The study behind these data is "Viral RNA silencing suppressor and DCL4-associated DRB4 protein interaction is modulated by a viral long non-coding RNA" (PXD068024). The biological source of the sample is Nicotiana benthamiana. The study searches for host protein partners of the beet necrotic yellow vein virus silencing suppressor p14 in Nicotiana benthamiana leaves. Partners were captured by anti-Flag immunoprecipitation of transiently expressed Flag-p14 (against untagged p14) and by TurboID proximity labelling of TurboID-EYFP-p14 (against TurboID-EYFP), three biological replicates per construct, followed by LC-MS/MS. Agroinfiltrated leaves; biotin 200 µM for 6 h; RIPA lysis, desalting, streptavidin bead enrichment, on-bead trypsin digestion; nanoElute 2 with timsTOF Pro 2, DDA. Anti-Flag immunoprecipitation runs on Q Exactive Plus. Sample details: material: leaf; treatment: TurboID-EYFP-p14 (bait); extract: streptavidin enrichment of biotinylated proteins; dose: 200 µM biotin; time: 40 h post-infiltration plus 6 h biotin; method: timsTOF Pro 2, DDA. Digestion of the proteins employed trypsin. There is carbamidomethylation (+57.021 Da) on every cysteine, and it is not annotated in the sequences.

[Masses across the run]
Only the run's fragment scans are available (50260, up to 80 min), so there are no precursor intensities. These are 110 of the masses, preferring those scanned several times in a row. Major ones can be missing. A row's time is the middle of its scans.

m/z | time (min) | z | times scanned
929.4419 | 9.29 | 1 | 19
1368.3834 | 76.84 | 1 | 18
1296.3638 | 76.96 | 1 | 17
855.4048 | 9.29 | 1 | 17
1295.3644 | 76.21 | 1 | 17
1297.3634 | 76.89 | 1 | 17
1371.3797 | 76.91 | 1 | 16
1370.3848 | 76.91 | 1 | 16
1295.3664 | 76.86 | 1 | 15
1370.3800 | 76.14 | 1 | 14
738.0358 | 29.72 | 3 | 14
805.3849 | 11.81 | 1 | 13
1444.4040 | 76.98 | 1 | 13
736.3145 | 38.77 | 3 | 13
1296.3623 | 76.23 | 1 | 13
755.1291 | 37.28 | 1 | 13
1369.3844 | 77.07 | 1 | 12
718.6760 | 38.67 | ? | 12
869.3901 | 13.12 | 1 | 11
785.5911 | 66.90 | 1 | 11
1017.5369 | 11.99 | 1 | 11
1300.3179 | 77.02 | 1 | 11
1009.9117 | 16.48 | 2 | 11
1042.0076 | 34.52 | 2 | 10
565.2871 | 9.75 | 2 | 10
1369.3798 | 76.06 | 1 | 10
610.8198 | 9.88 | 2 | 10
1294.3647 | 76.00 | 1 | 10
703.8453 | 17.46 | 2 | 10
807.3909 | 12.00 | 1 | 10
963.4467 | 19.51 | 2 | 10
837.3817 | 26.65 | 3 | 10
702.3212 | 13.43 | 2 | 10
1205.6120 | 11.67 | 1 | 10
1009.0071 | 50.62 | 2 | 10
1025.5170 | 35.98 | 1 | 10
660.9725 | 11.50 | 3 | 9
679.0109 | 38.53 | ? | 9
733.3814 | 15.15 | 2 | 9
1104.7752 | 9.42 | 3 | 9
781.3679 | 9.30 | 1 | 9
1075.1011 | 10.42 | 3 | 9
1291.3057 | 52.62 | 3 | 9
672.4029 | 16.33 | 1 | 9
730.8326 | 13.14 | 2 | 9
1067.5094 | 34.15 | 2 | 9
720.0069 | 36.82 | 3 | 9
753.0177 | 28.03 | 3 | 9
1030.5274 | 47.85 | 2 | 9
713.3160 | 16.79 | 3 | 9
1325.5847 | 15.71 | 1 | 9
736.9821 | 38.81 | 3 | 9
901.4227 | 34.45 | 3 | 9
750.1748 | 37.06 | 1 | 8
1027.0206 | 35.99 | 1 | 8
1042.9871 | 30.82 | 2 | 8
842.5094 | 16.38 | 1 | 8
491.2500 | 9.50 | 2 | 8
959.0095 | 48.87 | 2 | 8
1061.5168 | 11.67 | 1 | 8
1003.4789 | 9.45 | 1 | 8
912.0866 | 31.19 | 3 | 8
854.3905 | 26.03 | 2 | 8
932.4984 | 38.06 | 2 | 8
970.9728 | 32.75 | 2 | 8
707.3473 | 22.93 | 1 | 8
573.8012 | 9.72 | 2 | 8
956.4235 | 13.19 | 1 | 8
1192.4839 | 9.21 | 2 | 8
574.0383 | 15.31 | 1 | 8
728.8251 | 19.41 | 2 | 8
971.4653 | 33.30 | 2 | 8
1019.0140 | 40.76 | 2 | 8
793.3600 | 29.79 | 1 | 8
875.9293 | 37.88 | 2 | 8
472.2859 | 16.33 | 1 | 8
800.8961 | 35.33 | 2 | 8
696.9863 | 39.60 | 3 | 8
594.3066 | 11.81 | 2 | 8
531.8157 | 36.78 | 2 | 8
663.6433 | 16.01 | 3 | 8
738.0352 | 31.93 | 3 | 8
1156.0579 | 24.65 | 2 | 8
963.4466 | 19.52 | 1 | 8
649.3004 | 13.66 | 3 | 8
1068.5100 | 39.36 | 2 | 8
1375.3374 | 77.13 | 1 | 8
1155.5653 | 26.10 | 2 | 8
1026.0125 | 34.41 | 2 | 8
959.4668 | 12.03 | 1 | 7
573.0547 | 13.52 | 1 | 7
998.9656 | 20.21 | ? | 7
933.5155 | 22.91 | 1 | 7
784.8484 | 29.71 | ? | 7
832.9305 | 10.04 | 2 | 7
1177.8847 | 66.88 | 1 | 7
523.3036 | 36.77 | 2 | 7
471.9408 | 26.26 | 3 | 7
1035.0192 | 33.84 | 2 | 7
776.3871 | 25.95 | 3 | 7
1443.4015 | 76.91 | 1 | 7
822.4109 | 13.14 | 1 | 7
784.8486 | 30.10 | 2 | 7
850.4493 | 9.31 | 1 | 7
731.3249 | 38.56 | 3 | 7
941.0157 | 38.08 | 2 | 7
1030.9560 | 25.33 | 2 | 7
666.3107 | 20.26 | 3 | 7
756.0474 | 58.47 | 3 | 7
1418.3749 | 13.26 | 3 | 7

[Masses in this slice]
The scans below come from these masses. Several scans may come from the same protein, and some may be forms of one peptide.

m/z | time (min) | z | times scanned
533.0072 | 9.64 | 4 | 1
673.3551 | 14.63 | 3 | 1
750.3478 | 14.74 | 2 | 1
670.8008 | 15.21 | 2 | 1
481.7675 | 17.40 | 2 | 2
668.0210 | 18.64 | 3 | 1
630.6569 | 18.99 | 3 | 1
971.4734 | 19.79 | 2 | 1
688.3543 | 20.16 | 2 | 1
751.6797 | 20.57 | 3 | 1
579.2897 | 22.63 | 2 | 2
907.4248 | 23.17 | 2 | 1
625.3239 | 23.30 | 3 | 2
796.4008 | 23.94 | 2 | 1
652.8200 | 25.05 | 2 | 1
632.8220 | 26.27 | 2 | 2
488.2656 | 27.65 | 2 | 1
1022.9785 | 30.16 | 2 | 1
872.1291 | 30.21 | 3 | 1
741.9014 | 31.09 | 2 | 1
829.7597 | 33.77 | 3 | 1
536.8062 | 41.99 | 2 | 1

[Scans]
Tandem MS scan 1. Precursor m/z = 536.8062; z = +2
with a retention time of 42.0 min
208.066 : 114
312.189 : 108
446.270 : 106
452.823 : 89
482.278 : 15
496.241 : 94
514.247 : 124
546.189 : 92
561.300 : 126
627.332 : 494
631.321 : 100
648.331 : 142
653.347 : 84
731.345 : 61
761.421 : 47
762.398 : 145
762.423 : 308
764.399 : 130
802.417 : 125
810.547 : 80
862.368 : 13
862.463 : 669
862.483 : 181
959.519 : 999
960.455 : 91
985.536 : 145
Peak assignments:
312.189 b3
446.270 y3
514.247 internal PTLSD
561.300 y4
627.332 b6
648.331 y5
761.421 y6
862.463 y7
959.519 y8
Assignment: LPTLSDLWK [very strong]

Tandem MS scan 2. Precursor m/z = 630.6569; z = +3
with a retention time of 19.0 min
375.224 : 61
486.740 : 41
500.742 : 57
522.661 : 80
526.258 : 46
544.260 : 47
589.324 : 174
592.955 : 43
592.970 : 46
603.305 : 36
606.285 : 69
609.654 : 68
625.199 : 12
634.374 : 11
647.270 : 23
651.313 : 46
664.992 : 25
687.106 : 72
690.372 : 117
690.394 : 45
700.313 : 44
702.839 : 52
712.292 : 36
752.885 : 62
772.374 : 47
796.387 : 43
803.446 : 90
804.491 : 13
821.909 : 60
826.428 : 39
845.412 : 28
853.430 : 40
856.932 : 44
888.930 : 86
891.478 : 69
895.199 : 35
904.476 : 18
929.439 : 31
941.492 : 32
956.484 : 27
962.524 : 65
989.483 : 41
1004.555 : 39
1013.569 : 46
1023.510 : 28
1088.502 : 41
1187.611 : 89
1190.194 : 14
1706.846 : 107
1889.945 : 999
Peak assignments:
375.224 y3
500.742 b9^2+
544.260 b10^2+
589.324 y5
651.313 b12^2+
690.372 y6
700.313 b13-NH3^2+
796.387 y14^2+
803.446 y7
853.430 y15^2+
888.930 y16^2+
929.439 b8
1023.510 b10-CH4SO
1187.611 y11
1889.945 prec
Assignment: IANM(ox)EKPEASITDVDLK [very strong]

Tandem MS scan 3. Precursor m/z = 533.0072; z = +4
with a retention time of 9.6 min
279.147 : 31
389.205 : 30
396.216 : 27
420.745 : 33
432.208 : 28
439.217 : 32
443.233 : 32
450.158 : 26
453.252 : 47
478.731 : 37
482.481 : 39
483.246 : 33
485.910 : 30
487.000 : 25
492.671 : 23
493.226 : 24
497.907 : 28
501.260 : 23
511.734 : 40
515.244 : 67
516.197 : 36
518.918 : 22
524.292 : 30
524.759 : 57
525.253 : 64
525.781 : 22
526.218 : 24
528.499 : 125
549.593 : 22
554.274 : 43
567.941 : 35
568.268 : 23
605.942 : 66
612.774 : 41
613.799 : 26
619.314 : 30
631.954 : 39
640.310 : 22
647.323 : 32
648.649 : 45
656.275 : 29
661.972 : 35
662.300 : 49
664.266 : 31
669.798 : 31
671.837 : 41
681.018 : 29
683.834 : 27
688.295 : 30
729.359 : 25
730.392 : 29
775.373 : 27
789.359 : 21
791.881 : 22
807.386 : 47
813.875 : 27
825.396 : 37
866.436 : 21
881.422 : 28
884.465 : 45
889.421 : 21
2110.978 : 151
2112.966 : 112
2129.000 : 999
Peak assignments: none made
Assignment: unidentified

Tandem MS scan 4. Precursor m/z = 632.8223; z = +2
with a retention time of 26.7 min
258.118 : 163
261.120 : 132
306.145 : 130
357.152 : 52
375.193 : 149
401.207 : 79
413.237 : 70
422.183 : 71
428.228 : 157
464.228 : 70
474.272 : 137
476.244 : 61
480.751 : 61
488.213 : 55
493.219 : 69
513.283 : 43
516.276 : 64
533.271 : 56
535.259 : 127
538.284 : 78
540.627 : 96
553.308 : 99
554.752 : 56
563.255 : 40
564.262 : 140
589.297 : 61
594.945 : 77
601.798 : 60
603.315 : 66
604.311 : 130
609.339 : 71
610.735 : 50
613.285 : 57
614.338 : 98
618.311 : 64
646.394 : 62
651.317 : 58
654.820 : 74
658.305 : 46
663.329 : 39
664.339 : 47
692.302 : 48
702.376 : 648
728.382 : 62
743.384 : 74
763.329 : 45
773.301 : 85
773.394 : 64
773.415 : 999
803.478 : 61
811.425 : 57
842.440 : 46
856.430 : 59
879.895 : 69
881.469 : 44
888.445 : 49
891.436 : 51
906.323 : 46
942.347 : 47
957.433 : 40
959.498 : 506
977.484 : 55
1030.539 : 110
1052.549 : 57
Peak assignments:
306.145 b3
375.193 y3
428.228 internal AWAV
474.272 y4
563.255 b5
603.315 y5
702.376 y6
773.415 y7
959.498 y8
1030.539 y9
Assignment: YAAWAVEVAER [very strong]

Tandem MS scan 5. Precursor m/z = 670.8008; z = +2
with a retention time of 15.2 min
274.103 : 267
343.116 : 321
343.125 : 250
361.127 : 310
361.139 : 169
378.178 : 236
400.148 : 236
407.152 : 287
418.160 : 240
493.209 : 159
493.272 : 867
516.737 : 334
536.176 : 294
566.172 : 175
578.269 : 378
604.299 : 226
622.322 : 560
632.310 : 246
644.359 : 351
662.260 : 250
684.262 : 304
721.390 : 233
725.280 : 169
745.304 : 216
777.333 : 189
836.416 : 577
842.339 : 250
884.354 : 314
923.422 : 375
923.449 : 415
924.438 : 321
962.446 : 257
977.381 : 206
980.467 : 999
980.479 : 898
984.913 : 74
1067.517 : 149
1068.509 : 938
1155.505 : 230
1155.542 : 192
Peak assignments:
274.103 b3
343.125 b4-H2O
361.139 b4
400.148 b5-H2O
418.160 b5
493.272 y5
604.299 y6-H2O
622.322 y6
721.390 y7
836.416 y8
923.449 y9
962.446 y10-H2O
980.467 y10
1067.517 y11
Assignment: (ac)-GSSSGSDVEAGFAK [very strong]

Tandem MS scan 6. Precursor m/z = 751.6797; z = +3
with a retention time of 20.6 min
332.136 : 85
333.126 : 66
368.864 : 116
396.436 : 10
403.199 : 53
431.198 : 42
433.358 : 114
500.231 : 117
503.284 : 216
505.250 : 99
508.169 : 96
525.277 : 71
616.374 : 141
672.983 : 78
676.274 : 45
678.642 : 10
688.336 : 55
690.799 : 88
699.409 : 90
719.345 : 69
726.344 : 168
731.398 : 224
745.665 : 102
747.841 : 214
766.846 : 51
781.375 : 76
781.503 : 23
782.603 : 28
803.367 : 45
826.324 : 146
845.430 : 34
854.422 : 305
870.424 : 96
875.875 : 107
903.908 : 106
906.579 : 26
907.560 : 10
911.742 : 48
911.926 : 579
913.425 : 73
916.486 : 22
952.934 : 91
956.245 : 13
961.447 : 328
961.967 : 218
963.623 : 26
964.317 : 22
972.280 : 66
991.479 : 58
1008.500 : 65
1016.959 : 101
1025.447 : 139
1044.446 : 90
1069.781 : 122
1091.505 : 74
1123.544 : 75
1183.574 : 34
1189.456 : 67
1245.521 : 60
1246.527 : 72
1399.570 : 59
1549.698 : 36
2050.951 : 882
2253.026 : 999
Peak assignments:
431.198 b4
503.284 y5
508.169 internal DYND
616.374 y6
731.398 y7
745.665 prec-H2O^3+
781.375 y14-NH3^2+
803.367 b7
845.430 y8
854.422 y15^2+
875.875 b15^2+
911.926 y16^2+
952.934 y17-NH3^2+
961.447 y17^2+
991.479 y9-NH3
1008.500 y9
1016.959 y18-H2O^2+
1091.505 y19^2+
1123.544 y10
1245.521 b11
1246.527 b11 isotope
2050.951 y18
2253.026 prec
Assignment: AMEVDEKPTEDYNDIGGLEK [very strong]

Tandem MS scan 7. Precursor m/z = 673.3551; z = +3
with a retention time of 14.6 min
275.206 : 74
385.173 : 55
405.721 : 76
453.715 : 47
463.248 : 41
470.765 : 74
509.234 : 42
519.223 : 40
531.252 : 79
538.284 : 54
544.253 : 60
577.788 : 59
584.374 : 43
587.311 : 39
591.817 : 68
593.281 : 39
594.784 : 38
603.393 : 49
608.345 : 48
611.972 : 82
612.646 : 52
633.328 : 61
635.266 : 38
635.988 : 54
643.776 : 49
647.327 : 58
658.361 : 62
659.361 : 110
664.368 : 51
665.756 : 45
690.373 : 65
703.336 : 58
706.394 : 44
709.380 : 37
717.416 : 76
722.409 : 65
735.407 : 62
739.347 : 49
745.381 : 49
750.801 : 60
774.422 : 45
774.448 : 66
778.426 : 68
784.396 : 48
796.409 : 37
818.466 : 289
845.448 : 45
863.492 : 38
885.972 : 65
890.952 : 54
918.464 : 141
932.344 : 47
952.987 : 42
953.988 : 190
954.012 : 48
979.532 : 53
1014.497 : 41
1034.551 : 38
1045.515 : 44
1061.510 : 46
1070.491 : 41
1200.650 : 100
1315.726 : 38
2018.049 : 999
Against scan 2, this peptide measures about 128.09 Da heavier. The peaks in common include that scan's b10^2+. Moved by the same mass, divided by the ion's charge: that scan's y5 to 717.416 (y6 here), y6 to 818.466 (y7 here), y11 to 1315.726 (y12 here), y16^2+ to 952.987 (y17^2+ here).
Peak assignments:
275.206 y2
385.173 internal PEAS
519.223 internal NM(ox)EK
544.253 b10^2+
584.374 y5-H2O
658.361 y12^2+
703.336 b6
717.416 y6
722.409 y13^2+
778.426 y14-NH3^2+
818.466 y7
952.987 y17^2+
1070.491 b10-NH3
1200.650 y11-H2O
1315.726 y12
2018.049 prec
Assignment: IANM(ox)EKPEASITDVDLKK [strong]

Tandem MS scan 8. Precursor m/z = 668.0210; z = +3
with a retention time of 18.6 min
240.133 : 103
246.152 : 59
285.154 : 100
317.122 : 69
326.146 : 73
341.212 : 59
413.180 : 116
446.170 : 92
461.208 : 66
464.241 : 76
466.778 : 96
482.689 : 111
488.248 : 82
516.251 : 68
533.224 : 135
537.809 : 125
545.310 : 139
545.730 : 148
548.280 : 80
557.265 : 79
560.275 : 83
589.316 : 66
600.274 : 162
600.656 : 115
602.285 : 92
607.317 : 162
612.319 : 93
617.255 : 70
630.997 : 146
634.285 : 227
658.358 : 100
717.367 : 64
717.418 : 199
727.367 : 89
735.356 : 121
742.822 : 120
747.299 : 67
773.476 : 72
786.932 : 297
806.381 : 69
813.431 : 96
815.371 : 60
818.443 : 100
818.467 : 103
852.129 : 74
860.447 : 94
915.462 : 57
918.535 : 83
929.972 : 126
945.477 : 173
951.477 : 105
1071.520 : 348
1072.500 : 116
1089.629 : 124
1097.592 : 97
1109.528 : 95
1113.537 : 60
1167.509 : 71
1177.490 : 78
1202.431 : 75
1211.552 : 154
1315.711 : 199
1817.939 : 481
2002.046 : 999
Against scan 7, the neutral mass is about 16.00 Da lighter. Shared peaks include that scan's y6, y7, y12 and y12^2+.
Peak assignments:
446.170 internal ANME
545.310 y10^2+
658.358 y12^2+
717.418 y6
786.932 y14^2+
818.467 y7
1071.520 b10
1089.629 y10
1315.711 y12
1817.939 y16
Assignment: IANMEKPEASITDVDLKK [strong]

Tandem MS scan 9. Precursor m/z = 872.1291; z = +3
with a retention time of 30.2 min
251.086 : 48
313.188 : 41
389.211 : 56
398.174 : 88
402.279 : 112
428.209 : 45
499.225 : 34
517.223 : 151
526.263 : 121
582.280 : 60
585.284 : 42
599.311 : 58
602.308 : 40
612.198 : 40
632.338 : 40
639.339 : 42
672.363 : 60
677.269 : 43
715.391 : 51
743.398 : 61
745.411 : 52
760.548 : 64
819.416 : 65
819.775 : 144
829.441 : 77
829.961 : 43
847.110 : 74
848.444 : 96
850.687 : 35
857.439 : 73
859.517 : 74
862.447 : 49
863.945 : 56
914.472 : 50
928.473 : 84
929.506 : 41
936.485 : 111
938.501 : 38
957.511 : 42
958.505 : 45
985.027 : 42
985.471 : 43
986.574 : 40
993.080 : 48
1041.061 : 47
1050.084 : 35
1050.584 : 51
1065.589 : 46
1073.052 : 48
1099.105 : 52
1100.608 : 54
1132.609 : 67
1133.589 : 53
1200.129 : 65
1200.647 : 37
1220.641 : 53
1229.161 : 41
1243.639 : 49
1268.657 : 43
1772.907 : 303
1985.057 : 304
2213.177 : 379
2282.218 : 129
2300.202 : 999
Peak assignments:
402.279 y3
517.223 b6
632.338 y5
672.363 y11^2+
715.391 a8
743.398 b8
745.411 y6
829.441 y14^2+
848.444 y23^3+
936.485 y16^2+
986.574 y8
1041.061 y18-NH3^2+
1100.608 y9
1200.129 y21^2+
1772.907 y15
1985.057 y17
2213.177 y19
2282.218 y20-H2O
2300.202 y20
Assignment: ASGVSDILVDQSVDKNQLIDDVRK [very strong]

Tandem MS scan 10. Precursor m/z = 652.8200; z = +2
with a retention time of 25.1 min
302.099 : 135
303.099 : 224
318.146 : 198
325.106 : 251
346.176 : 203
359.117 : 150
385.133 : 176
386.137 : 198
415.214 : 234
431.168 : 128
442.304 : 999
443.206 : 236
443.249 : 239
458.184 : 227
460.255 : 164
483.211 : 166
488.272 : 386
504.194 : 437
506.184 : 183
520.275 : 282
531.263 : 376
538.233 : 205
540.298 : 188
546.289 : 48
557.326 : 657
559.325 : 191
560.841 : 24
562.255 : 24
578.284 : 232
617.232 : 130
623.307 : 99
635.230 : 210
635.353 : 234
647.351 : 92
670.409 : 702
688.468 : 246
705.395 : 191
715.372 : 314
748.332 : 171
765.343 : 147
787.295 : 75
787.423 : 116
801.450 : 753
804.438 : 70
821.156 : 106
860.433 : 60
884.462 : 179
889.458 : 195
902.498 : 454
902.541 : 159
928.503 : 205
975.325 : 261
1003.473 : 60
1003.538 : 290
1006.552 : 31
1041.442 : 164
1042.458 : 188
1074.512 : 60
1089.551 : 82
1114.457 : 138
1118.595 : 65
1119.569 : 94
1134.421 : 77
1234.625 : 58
Peak assignments:
302.099 b3
346.176 internal TML
385.133 b4-H2O
442.304 y4
443.249 y8-NH3^2+
504.194 b5
540.298 y5-NH3
557.326 y5
617.232 b6-H2O
635.230 b6
670.409 y6
748.332 b7
801.450 y7
902.498 y8
1003.538 y9
1041.442 b10-H2O
1118.595 y10
Assignment: ADDTTMLDVPVK [very strong]

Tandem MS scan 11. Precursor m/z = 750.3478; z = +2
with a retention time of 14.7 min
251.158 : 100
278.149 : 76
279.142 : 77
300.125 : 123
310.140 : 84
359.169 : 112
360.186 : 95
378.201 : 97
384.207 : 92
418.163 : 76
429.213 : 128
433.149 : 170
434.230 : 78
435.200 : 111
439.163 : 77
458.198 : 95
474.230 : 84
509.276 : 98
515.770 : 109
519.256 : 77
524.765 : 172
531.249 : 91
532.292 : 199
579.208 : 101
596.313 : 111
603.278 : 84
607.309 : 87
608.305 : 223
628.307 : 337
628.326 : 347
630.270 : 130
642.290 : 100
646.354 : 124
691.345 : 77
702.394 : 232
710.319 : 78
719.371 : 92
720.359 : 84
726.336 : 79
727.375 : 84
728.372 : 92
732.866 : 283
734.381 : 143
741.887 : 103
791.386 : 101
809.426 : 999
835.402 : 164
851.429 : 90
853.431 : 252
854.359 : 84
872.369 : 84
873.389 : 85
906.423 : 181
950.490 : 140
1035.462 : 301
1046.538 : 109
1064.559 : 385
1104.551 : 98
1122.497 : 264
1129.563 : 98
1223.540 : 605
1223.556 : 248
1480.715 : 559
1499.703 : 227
Peak assignments:
360.186 b3-H2O
378.201 b3
603.278 y11-H2O^2+
628.326 y6
791.386 y7
854.359 b7-H2O
872.369 b7
906.423 y8
1035.462 y9
1122.497 y10
1223.540 y11
Assignment: YLTSEDYPSPEAK [very strong]

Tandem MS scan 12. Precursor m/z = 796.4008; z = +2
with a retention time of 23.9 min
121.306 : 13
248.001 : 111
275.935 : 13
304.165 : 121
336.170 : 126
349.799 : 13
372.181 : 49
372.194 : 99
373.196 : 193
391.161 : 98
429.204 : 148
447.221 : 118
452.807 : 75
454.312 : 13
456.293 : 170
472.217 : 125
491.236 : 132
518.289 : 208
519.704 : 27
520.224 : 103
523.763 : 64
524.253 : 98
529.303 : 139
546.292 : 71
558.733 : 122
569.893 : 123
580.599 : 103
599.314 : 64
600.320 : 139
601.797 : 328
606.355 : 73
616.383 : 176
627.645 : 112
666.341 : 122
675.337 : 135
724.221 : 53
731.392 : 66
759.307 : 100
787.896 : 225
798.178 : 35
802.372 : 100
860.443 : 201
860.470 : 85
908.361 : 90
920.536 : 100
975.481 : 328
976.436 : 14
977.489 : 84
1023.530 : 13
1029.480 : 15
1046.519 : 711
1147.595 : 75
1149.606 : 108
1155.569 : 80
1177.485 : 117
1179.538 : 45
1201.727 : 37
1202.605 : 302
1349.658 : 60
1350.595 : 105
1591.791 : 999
Peak assignments:
304.165 internal FGV
372.194 b3-H2O
447.221 b4
523.763 y9^2+
546.292 b5
599.314 b6-H2O
601.797 y11^2+
616.383 y5
666.341 y12-H2O^2+
675.337 y12^2+
731.392 y6
787.896 prec-NH3^2+
860.443 y7
975.481 y8
976.436 b9
1029.480 y9-NH3
1046.519 y9
1202.605 y11
1349.658 y12
1591.791 prec
Assignment: EIFGVADEDAEKLR [very strong]

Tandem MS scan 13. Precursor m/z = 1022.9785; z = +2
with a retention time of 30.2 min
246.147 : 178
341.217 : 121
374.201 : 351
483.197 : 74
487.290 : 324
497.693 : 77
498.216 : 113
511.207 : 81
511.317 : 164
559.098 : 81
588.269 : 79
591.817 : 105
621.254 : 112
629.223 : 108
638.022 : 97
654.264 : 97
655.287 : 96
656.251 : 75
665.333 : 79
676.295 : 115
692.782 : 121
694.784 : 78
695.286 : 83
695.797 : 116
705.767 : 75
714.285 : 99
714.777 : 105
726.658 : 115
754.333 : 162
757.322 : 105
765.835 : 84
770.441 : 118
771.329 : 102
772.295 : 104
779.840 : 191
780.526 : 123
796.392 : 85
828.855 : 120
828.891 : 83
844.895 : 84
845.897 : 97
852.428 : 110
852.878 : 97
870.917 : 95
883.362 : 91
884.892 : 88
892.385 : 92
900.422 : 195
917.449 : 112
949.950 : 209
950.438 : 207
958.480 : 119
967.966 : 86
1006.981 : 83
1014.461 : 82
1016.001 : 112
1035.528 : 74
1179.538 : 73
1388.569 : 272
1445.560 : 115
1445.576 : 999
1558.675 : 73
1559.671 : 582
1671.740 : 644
Peak assignments:
246.147 y2
341.217 internal IQV
374.201 y3
487.290 y4
498.216 b5-H2O
621.254 b11-H2O^2+
694.784 b12^2+
695.286 b12^2+ isotope
714.285 b13-H2O^2+
714.777 b13-NH3^2+
754.333 b7
771.329 b14-NH3^2+
779.840 b14^2+
870.917 y15-NH3^2+
883.362 b8
900.422 b16^2+
949.950 b17^2+
1014.461 prec-NH3^2+
1388.569 b12
1445.576 b13
1558.675 b14
1671.740 b15
Assignment: DATEVTHEDFNEGIIQVQ [strong]

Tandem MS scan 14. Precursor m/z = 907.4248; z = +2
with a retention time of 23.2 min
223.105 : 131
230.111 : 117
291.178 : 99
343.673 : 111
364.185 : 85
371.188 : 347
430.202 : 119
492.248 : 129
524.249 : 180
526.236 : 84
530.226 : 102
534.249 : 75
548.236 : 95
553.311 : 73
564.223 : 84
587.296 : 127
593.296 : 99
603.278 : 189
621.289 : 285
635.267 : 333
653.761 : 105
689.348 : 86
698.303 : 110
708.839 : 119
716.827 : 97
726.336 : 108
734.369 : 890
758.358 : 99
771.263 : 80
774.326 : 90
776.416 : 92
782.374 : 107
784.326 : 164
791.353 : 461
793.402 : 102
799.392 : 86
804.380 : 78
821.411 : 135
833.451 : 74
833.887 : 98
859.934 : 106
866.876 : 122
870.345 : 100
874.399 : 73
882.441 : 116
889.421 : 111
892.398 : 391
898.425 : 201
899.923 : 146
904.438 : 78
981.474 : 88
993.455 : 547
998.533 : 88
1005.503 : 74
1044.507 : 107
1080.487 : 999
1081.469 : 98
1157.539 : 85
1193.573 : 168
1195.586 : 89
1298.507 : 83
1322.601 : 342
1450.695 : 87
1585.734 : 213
Peak assignments:
223.105 a2
364.185 b3
492.248 b4
530.226 y4-H2O
548.236 y4
593.296 a5
603.278 b5-H2O
621.289 b5
635.267 y5
716.827 y13-H2O^2+
734.369 b6
774.326 y7-NH3
782.374 y14^2+
791.353 y7
804.380 b7-NH3
821.411 b7
874.399 y8-H2O
892.398 y8
898.425 prec-H2O^2+
904.438 b8-H2O
993.455 y9
1005.503 b9-H2O
1080.487 y10
1193.573 y11
1322.601 y12
Assignment: SYIQELSTTGVSDEER [very strong]

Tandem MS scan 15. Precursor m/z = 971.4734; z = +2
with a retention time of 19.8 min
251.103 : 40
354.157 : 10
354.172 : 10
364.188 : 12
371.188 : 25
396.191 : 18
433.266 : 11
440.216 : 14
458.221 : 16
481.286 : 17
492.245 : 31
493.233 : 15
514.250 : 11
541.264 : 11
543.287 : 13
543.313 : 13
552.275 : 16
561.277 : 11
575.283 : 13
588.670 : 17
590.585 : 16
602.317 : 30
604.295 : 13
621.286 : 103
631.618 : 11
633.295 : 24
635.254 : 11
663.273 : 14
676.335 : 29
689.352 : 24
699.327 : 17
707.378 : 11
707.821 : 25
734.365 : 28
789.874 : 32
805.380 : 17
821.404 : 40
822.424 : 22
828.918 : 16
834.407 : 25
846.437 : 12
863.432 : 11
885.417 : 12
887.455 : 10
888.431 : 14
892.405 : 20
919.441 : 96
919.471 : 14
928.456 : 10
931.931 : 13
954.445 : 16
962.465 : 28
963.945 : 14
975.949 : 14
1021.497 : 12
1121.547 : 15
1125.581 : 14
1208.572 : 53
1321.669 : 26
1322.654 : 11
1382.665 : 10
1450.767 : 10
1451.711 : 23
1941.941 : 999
Relative to scan 14, this peptide measures about 128.10 Da heavier. The peaks in common include scan 14's b3, b4, b5, b6 and b7. Shifted by that mass: scan 14's y4 to 676.335 (y5 here), y7 to 919.441 (y8 here), y9 to 1121.547 (y10 here), y10 to 1208.572 (y11 here), y11 to 1321.669 (y12 here).
Peak assignments:
251.103 b2
364.188 b3
492.245 b4
543.287 y4-H2O
552.275 y10-H2O^2+
561.277 y10^2+
621.286 b5
676.335 y5
734.365 b6
789.874 y14^2+
821.404 b7
846.437 y15^2+
919.441 y8
962.465 prec-H2O^2+
1121.547 y10
1208.572 y11
1321.669 y12
1941.941 prec
Assignment: SYIQELSTTGVSDEERK [very strong]

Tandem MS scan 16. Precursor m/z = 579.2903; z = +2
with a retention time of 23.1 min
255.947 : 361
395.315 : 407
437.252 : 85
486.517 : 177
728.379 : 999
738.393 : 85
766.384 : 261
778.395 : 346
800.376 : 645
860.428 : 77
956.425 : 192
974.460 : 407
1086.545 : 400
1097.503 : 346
Peak assignments:
728.379 y7
800.376 b7
956.425 y9-NH3
1086.545 y10
Assignment: ALNMCIPGGPK [strong]

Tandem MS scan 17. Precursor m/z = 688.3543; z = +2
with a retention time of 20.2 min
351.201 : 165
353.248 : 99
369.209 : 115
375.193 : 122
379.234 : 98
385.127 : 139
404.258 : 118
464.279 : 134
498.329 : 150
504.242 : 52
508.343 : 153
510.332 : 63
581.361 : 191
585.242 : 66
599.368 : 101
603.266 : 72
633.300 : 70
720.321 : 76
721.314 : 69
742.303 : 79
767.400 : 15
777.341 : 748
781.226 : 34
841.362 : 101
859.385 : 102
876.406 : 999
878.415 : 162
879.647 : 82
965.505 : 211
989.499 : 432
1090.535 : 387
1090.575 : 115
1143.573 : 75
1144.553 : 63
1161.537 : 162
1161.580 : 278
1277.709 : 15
Peak assignments:
369.209 b4-H2O
375.193 y3
504.242 y4
581.361 b6-H2O
599.368 b6
720.321 y6
777.341 y7
859.385 y8-NH3
876.406 y8
989.499 y9
1090.535 y10
1143.573 y11-H2O
1144.553 y11-NH3
1161.580 y11
Assignment: TLATIVGSEEEAR [very strong]

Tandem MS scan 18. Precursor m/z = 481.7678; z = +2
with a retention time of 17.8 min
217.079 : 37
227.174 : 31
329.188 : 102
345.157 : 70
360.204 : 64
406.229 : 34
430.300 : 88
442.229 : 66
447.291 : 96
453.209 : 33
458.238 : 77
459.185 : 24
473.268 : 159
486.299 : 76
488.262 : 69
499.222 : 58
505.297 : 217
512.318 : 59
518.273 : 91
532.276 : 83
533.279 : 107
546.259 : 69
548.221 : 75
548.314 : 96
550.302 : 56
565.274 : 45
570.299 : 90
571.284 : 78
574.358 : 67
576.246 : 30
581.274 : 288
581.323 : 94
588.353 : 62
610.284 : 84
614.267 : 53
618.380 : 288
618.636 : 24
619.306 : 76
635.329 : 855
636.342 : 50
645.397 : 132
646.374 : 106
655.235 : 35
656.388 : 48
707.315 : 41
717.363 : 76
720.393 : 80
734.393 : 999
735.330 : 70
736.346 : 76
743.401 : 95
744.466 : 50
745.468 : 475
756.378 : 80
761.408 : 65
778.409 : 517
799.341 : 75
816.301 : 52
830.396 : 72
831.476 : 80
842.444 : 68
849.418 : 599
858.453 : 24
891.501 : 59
Peak assignments:
345.157 b3
406.229 y4
458.238 b4
505.297 y5
618.380 y6
778.409 y7
891.501 y8
Assignment: ALCLVTTGK [very strong]

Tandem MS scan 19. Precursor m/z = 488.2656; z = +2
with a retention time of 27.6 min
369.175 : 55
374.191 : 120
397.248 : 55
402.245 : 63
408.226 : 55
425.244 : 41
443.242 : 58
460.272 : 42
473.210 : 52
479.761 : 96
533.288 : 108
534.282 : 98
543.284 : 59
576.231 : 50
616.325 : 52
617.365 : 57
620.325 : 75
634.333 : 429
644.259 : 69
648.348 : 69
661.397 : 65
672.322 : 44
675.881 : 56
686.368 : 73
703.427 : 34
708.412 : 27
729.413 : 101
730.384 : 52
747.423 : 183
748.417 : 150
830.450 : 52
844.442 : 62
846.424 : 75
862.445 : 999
Peak assignments:
402.245 y3
425.244 b4-H2O
443.242 b4
479.761 prec-NH3^2+
533.288 y4
616.325 y5-H2O
634.333 y5
729.413 y6-H2O
730.384 y6-NH3
747.423 y6
844.442 y7-H2O
862.445 y7
Assignment: IDLTMLNR [very strong]

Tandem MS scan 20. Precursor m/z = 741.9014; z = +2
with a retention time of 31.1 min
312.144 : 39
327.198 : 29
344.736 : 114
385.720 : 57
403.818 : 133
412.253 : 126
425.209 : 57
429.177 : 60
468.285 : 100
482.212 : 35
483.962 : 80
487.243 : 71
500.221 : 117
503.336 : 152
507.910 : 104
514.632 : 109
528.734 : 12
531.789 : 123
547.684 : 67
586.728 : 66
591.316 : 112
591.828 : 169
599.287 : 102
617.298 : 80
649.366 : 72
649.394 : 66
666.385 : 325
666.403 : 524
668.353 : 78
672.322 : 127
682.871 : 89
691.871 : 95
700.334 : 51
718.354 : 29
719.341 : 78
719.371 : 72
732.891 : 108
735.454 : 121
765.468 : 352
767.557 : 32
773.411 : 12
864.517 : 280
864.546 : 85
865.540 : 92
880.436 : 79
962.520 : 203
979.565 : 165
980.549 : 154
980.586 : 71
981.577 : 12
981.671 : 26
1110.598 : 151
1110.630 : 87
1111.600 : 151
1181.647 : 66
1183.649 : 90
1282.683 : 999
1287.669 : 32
Peak assignments:
503.336 y4
591.316 y10^2+
649.366 y5-NH3
666.385 y5
682.871 y12-NH3^2+
700.334 b7-H2O
718.354 b7
732.891 prec-H2O^2+
765.468 y6
864.517 y7
962.520 y8-NH3
979.565 y8
1110.598 y9
1111.600 y9 isotope
1181.647 y10
1282.683 y11
Assignment: TVTAMDVVYSLKR [very strong]

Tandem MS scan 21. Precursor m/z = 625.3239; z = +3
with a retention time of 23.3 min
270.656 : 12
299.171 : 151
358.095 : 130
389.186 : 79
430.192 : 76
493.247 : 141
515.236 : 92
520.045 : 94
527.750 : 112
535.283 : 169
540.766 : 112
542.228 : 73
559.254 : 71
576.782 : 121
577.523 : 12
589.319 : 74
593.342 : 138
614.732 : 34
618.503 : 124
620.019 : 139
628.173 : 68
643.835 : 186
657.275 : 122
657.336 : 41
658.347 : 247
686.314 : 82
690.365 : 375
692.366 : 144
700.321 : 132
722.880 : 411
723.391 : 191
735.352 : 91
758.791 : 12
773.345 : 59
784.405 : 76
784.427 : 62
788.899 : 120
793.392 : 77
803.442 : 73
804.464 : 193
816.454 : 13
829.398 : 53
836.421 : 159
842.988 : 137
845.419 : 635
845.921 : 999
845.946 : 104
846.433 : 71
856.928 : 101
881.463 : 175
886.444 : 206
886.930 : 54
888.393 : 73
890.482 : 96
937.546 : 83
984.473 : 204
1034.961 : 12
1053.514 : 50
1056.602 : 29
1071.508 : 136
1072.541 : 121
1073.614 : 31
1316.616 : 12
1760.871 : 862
Against scan 2, the neutral mass is about 16.00 Da lighter. Recurring here: that scan's y5, y6 and y7. Shifted by that mass, divided by the ion's charge: that scan's y15^2+ to 845.419.
Peak assignments:
299.171 b3
389.186 internal MEK
527.750 b10-NH3^2+
542.228 b5-NH3
559.254 b5
589.319 y5
690.365 y6
722.880 y13^2+
784.405 b7
803.442 y7
836.421 y15-H2O^2+
845.419 y15^2+
845.921 y15^2+ isotope
890.482 y8
984.473 b9
1071.508 b10
1072.541 y10-H2O
1760.871 y16
Assignment: IANMEKPEASITDVDLK [very strong]

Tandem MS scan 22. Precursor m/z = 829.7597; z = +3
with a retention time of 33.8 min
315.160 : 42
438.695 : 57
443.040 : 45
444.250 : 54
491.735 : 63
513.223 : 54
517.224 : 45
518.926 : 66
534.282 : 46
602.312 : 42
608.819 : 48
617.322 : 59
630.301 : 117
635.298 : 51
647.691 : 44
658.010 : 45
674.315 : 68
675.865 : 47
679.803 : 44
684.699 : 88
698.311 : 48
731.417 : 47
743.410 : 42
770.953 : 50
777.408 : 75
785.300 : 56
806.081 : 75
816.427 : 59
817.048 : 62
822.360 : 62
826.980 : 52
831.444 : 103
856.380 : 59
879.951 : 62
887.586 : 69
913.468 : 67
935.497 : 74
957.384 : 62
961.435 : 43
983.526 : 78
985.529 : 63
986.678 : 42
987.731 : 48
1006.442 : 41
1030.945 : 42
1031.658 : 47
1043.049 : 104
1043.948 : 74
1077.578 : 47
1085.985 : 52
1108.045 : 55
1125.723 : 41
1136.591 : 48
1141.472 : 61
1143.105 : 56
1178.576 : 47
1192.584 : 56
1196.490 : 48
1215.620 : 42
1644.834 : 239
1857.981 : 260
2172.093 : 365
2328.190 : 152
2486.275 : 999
Peak assignments:
315.160 b4
517.224 b6
602.312 a7
617.322 y5
630.301 b7
935.497 b18^2+
983.526 b19-NH3^2+
985.529 y17^2+
1043.049 y18^2+
1215.620 y10
1644.834 y14
2172.093 y19
2328.190 y21
2486.275 prec
Assignment: ASGVSDILVDQSVDKNQLIDDVR isolated at M+1 [strong]

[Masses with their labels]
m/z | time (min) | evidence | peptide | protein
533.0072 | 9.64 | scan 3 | unlabelled | -
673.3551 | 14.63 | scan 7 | IANM(ox)EKPEASITDVDLKK | Desiccation protectant protein Lea14 homolog (A0A1S4CDV2)
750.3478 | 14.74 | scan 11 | YLTSEDYPSPEAK | Uncharacterized protein LOC104221117 (A0A1U7VR81)
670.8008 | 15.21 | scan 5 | (ac)-GSSSGSDVEAGFAK | Uncharacterized protein LOC104221117 (A0A1U7VR81)
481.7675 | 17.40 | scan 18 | ALCLVTTGK | Selenoprotein O (A0A1U7YIG4)
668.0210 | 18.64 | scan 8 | IANMEKPEASITDVDLKK | Desiccation protectant protein Lea14 homolog (A0A1S4CDV2)
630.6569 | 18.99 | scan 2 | IANM(ox)EKPEASITDVDLK | Desiccation protectant protein Lea14 homolog (A0A1S4CDV2)
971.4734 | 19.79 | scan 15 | SYIQELSTTGVSDEERK | Selenoprotein O (A0A1U7YIG4)
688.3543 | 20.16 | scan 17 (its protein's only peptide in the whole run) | TLATIVGSEEEAR | Uncharacterized protein LOC107787019 (A0A1S3ZID4) (rests on one peptide)
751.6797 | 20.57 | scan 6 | AMEVDEKPTEDYNDIGGLEK | 26S protease regulatory subunit 6A homolog (A0A1U7WYT0)
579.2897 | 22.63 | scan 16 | ALNMCIPGGPK | Pre-mRNA-processing-splicing factor 8-like (A0A1U7WJD8)
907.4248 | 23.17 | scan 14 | SYIQELSTTGVSDEER | Selenoprotein O (A0A1U7YIG4)
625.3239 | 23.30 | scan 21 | IANMEKPEASITDVDLK | Desiccation protectant protein Lea14 homolog (A0A1S4CDV2)
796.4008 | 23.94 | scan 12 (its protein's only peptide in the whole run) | EIFGVADEDAEKLR | Uncharacterized protein LOC104234638 isoform X1 (A0A1U7XHW9) (rests on one peptide)
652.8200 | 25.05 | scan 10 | ADDTTMLDVPVK | a variant or close relative of Desiccation protectant protein Lea14 homolog (A0A1S4CDV2)
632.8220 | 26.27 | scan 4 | YAAWAVEVAER | Selenoprotein O (A0A1U7YIG4)
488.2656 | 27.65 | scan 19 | IDLTMLNR | Pre-mRNA-processing-splicing factor 8-like (A0A1U7WJD8)
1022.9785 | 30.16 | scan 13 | DATEVTHEDFNEGIIQVQ | 26S protease regulatory subunit 6A homolog (A0A1U7WYT0)
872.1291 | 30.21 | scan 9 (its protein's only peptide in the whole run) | ASGVSDILVDQSVDKNQLIDDVRK | 6-phosphogluconate dehydrogenase, decarboxylating (A0A1U7W529) (rests on one peptide)
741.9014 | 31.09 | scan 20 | TVTAMDVVYSLKR | a variant or close relative of Histone H4 (A0A1U7Z0C3)
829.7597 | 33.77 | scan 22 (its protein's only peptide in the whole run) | ASGVSDILVDQSVDKNQLIDDVR isolated at M+1 | 6-phosphogluconate dehydrogenase, decarboxylating (A0A1U7W529) (rests on one peptide)
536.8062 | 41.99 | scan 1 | LPTLSDLWK | Desiccation protectant protein Lea14 homolog (A0A1S4CDV2)

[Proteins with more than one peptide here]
- Scans 1, 2, 7, 8, 10 and 21: 4 peptides of Desiccation protectant protein Lea14 homolog (LOC107818007, A0A1S4CDV2, Nicotiana tabacum) or of its close relatives.
- Scans 4, 14, 15 and 18: 4 peptides of Selenoprotein O (LOC104247416, A0A1U7YIG4, Nicotiana sylvestris). These scans cover residues 248-256, 346-356 and 537-553 of its 625 residues.
- Scans 5 and 11: 2 peptides of Uncharacterized protein LOC104221117 (LOC104221117, A0A1U7VR81, Nicotiana sylvestris). These scans cover residues 2-15 and 292-304 of its 344 residues.
- Scans 6 and 13: 2 peptides of 26S protease regulatory subunit 6A homolog (LOC104231214, A0A1U7WYT0, Nicotiana sylvestris). These scans cover residues 158-177 and 395-412 of its 423 residues.
- Scans 9 and 22: 2 peptides of 6-phosphogluconate dehydrogenase, decarboxylating (LOC104223882, A0A1U7W529, Nicotiana sylvestris). These scans cover residues 309-332 of its 484 residues.
- Scans 16 and 19: 2 peptides of Pre-mRNA-processing-splicing factor 8-like (LOC104226961, A0A1U7WJD8, Nicotiana sylvestris). These scans cover residues 327-337 and 1047-1054 of its 2395 residues.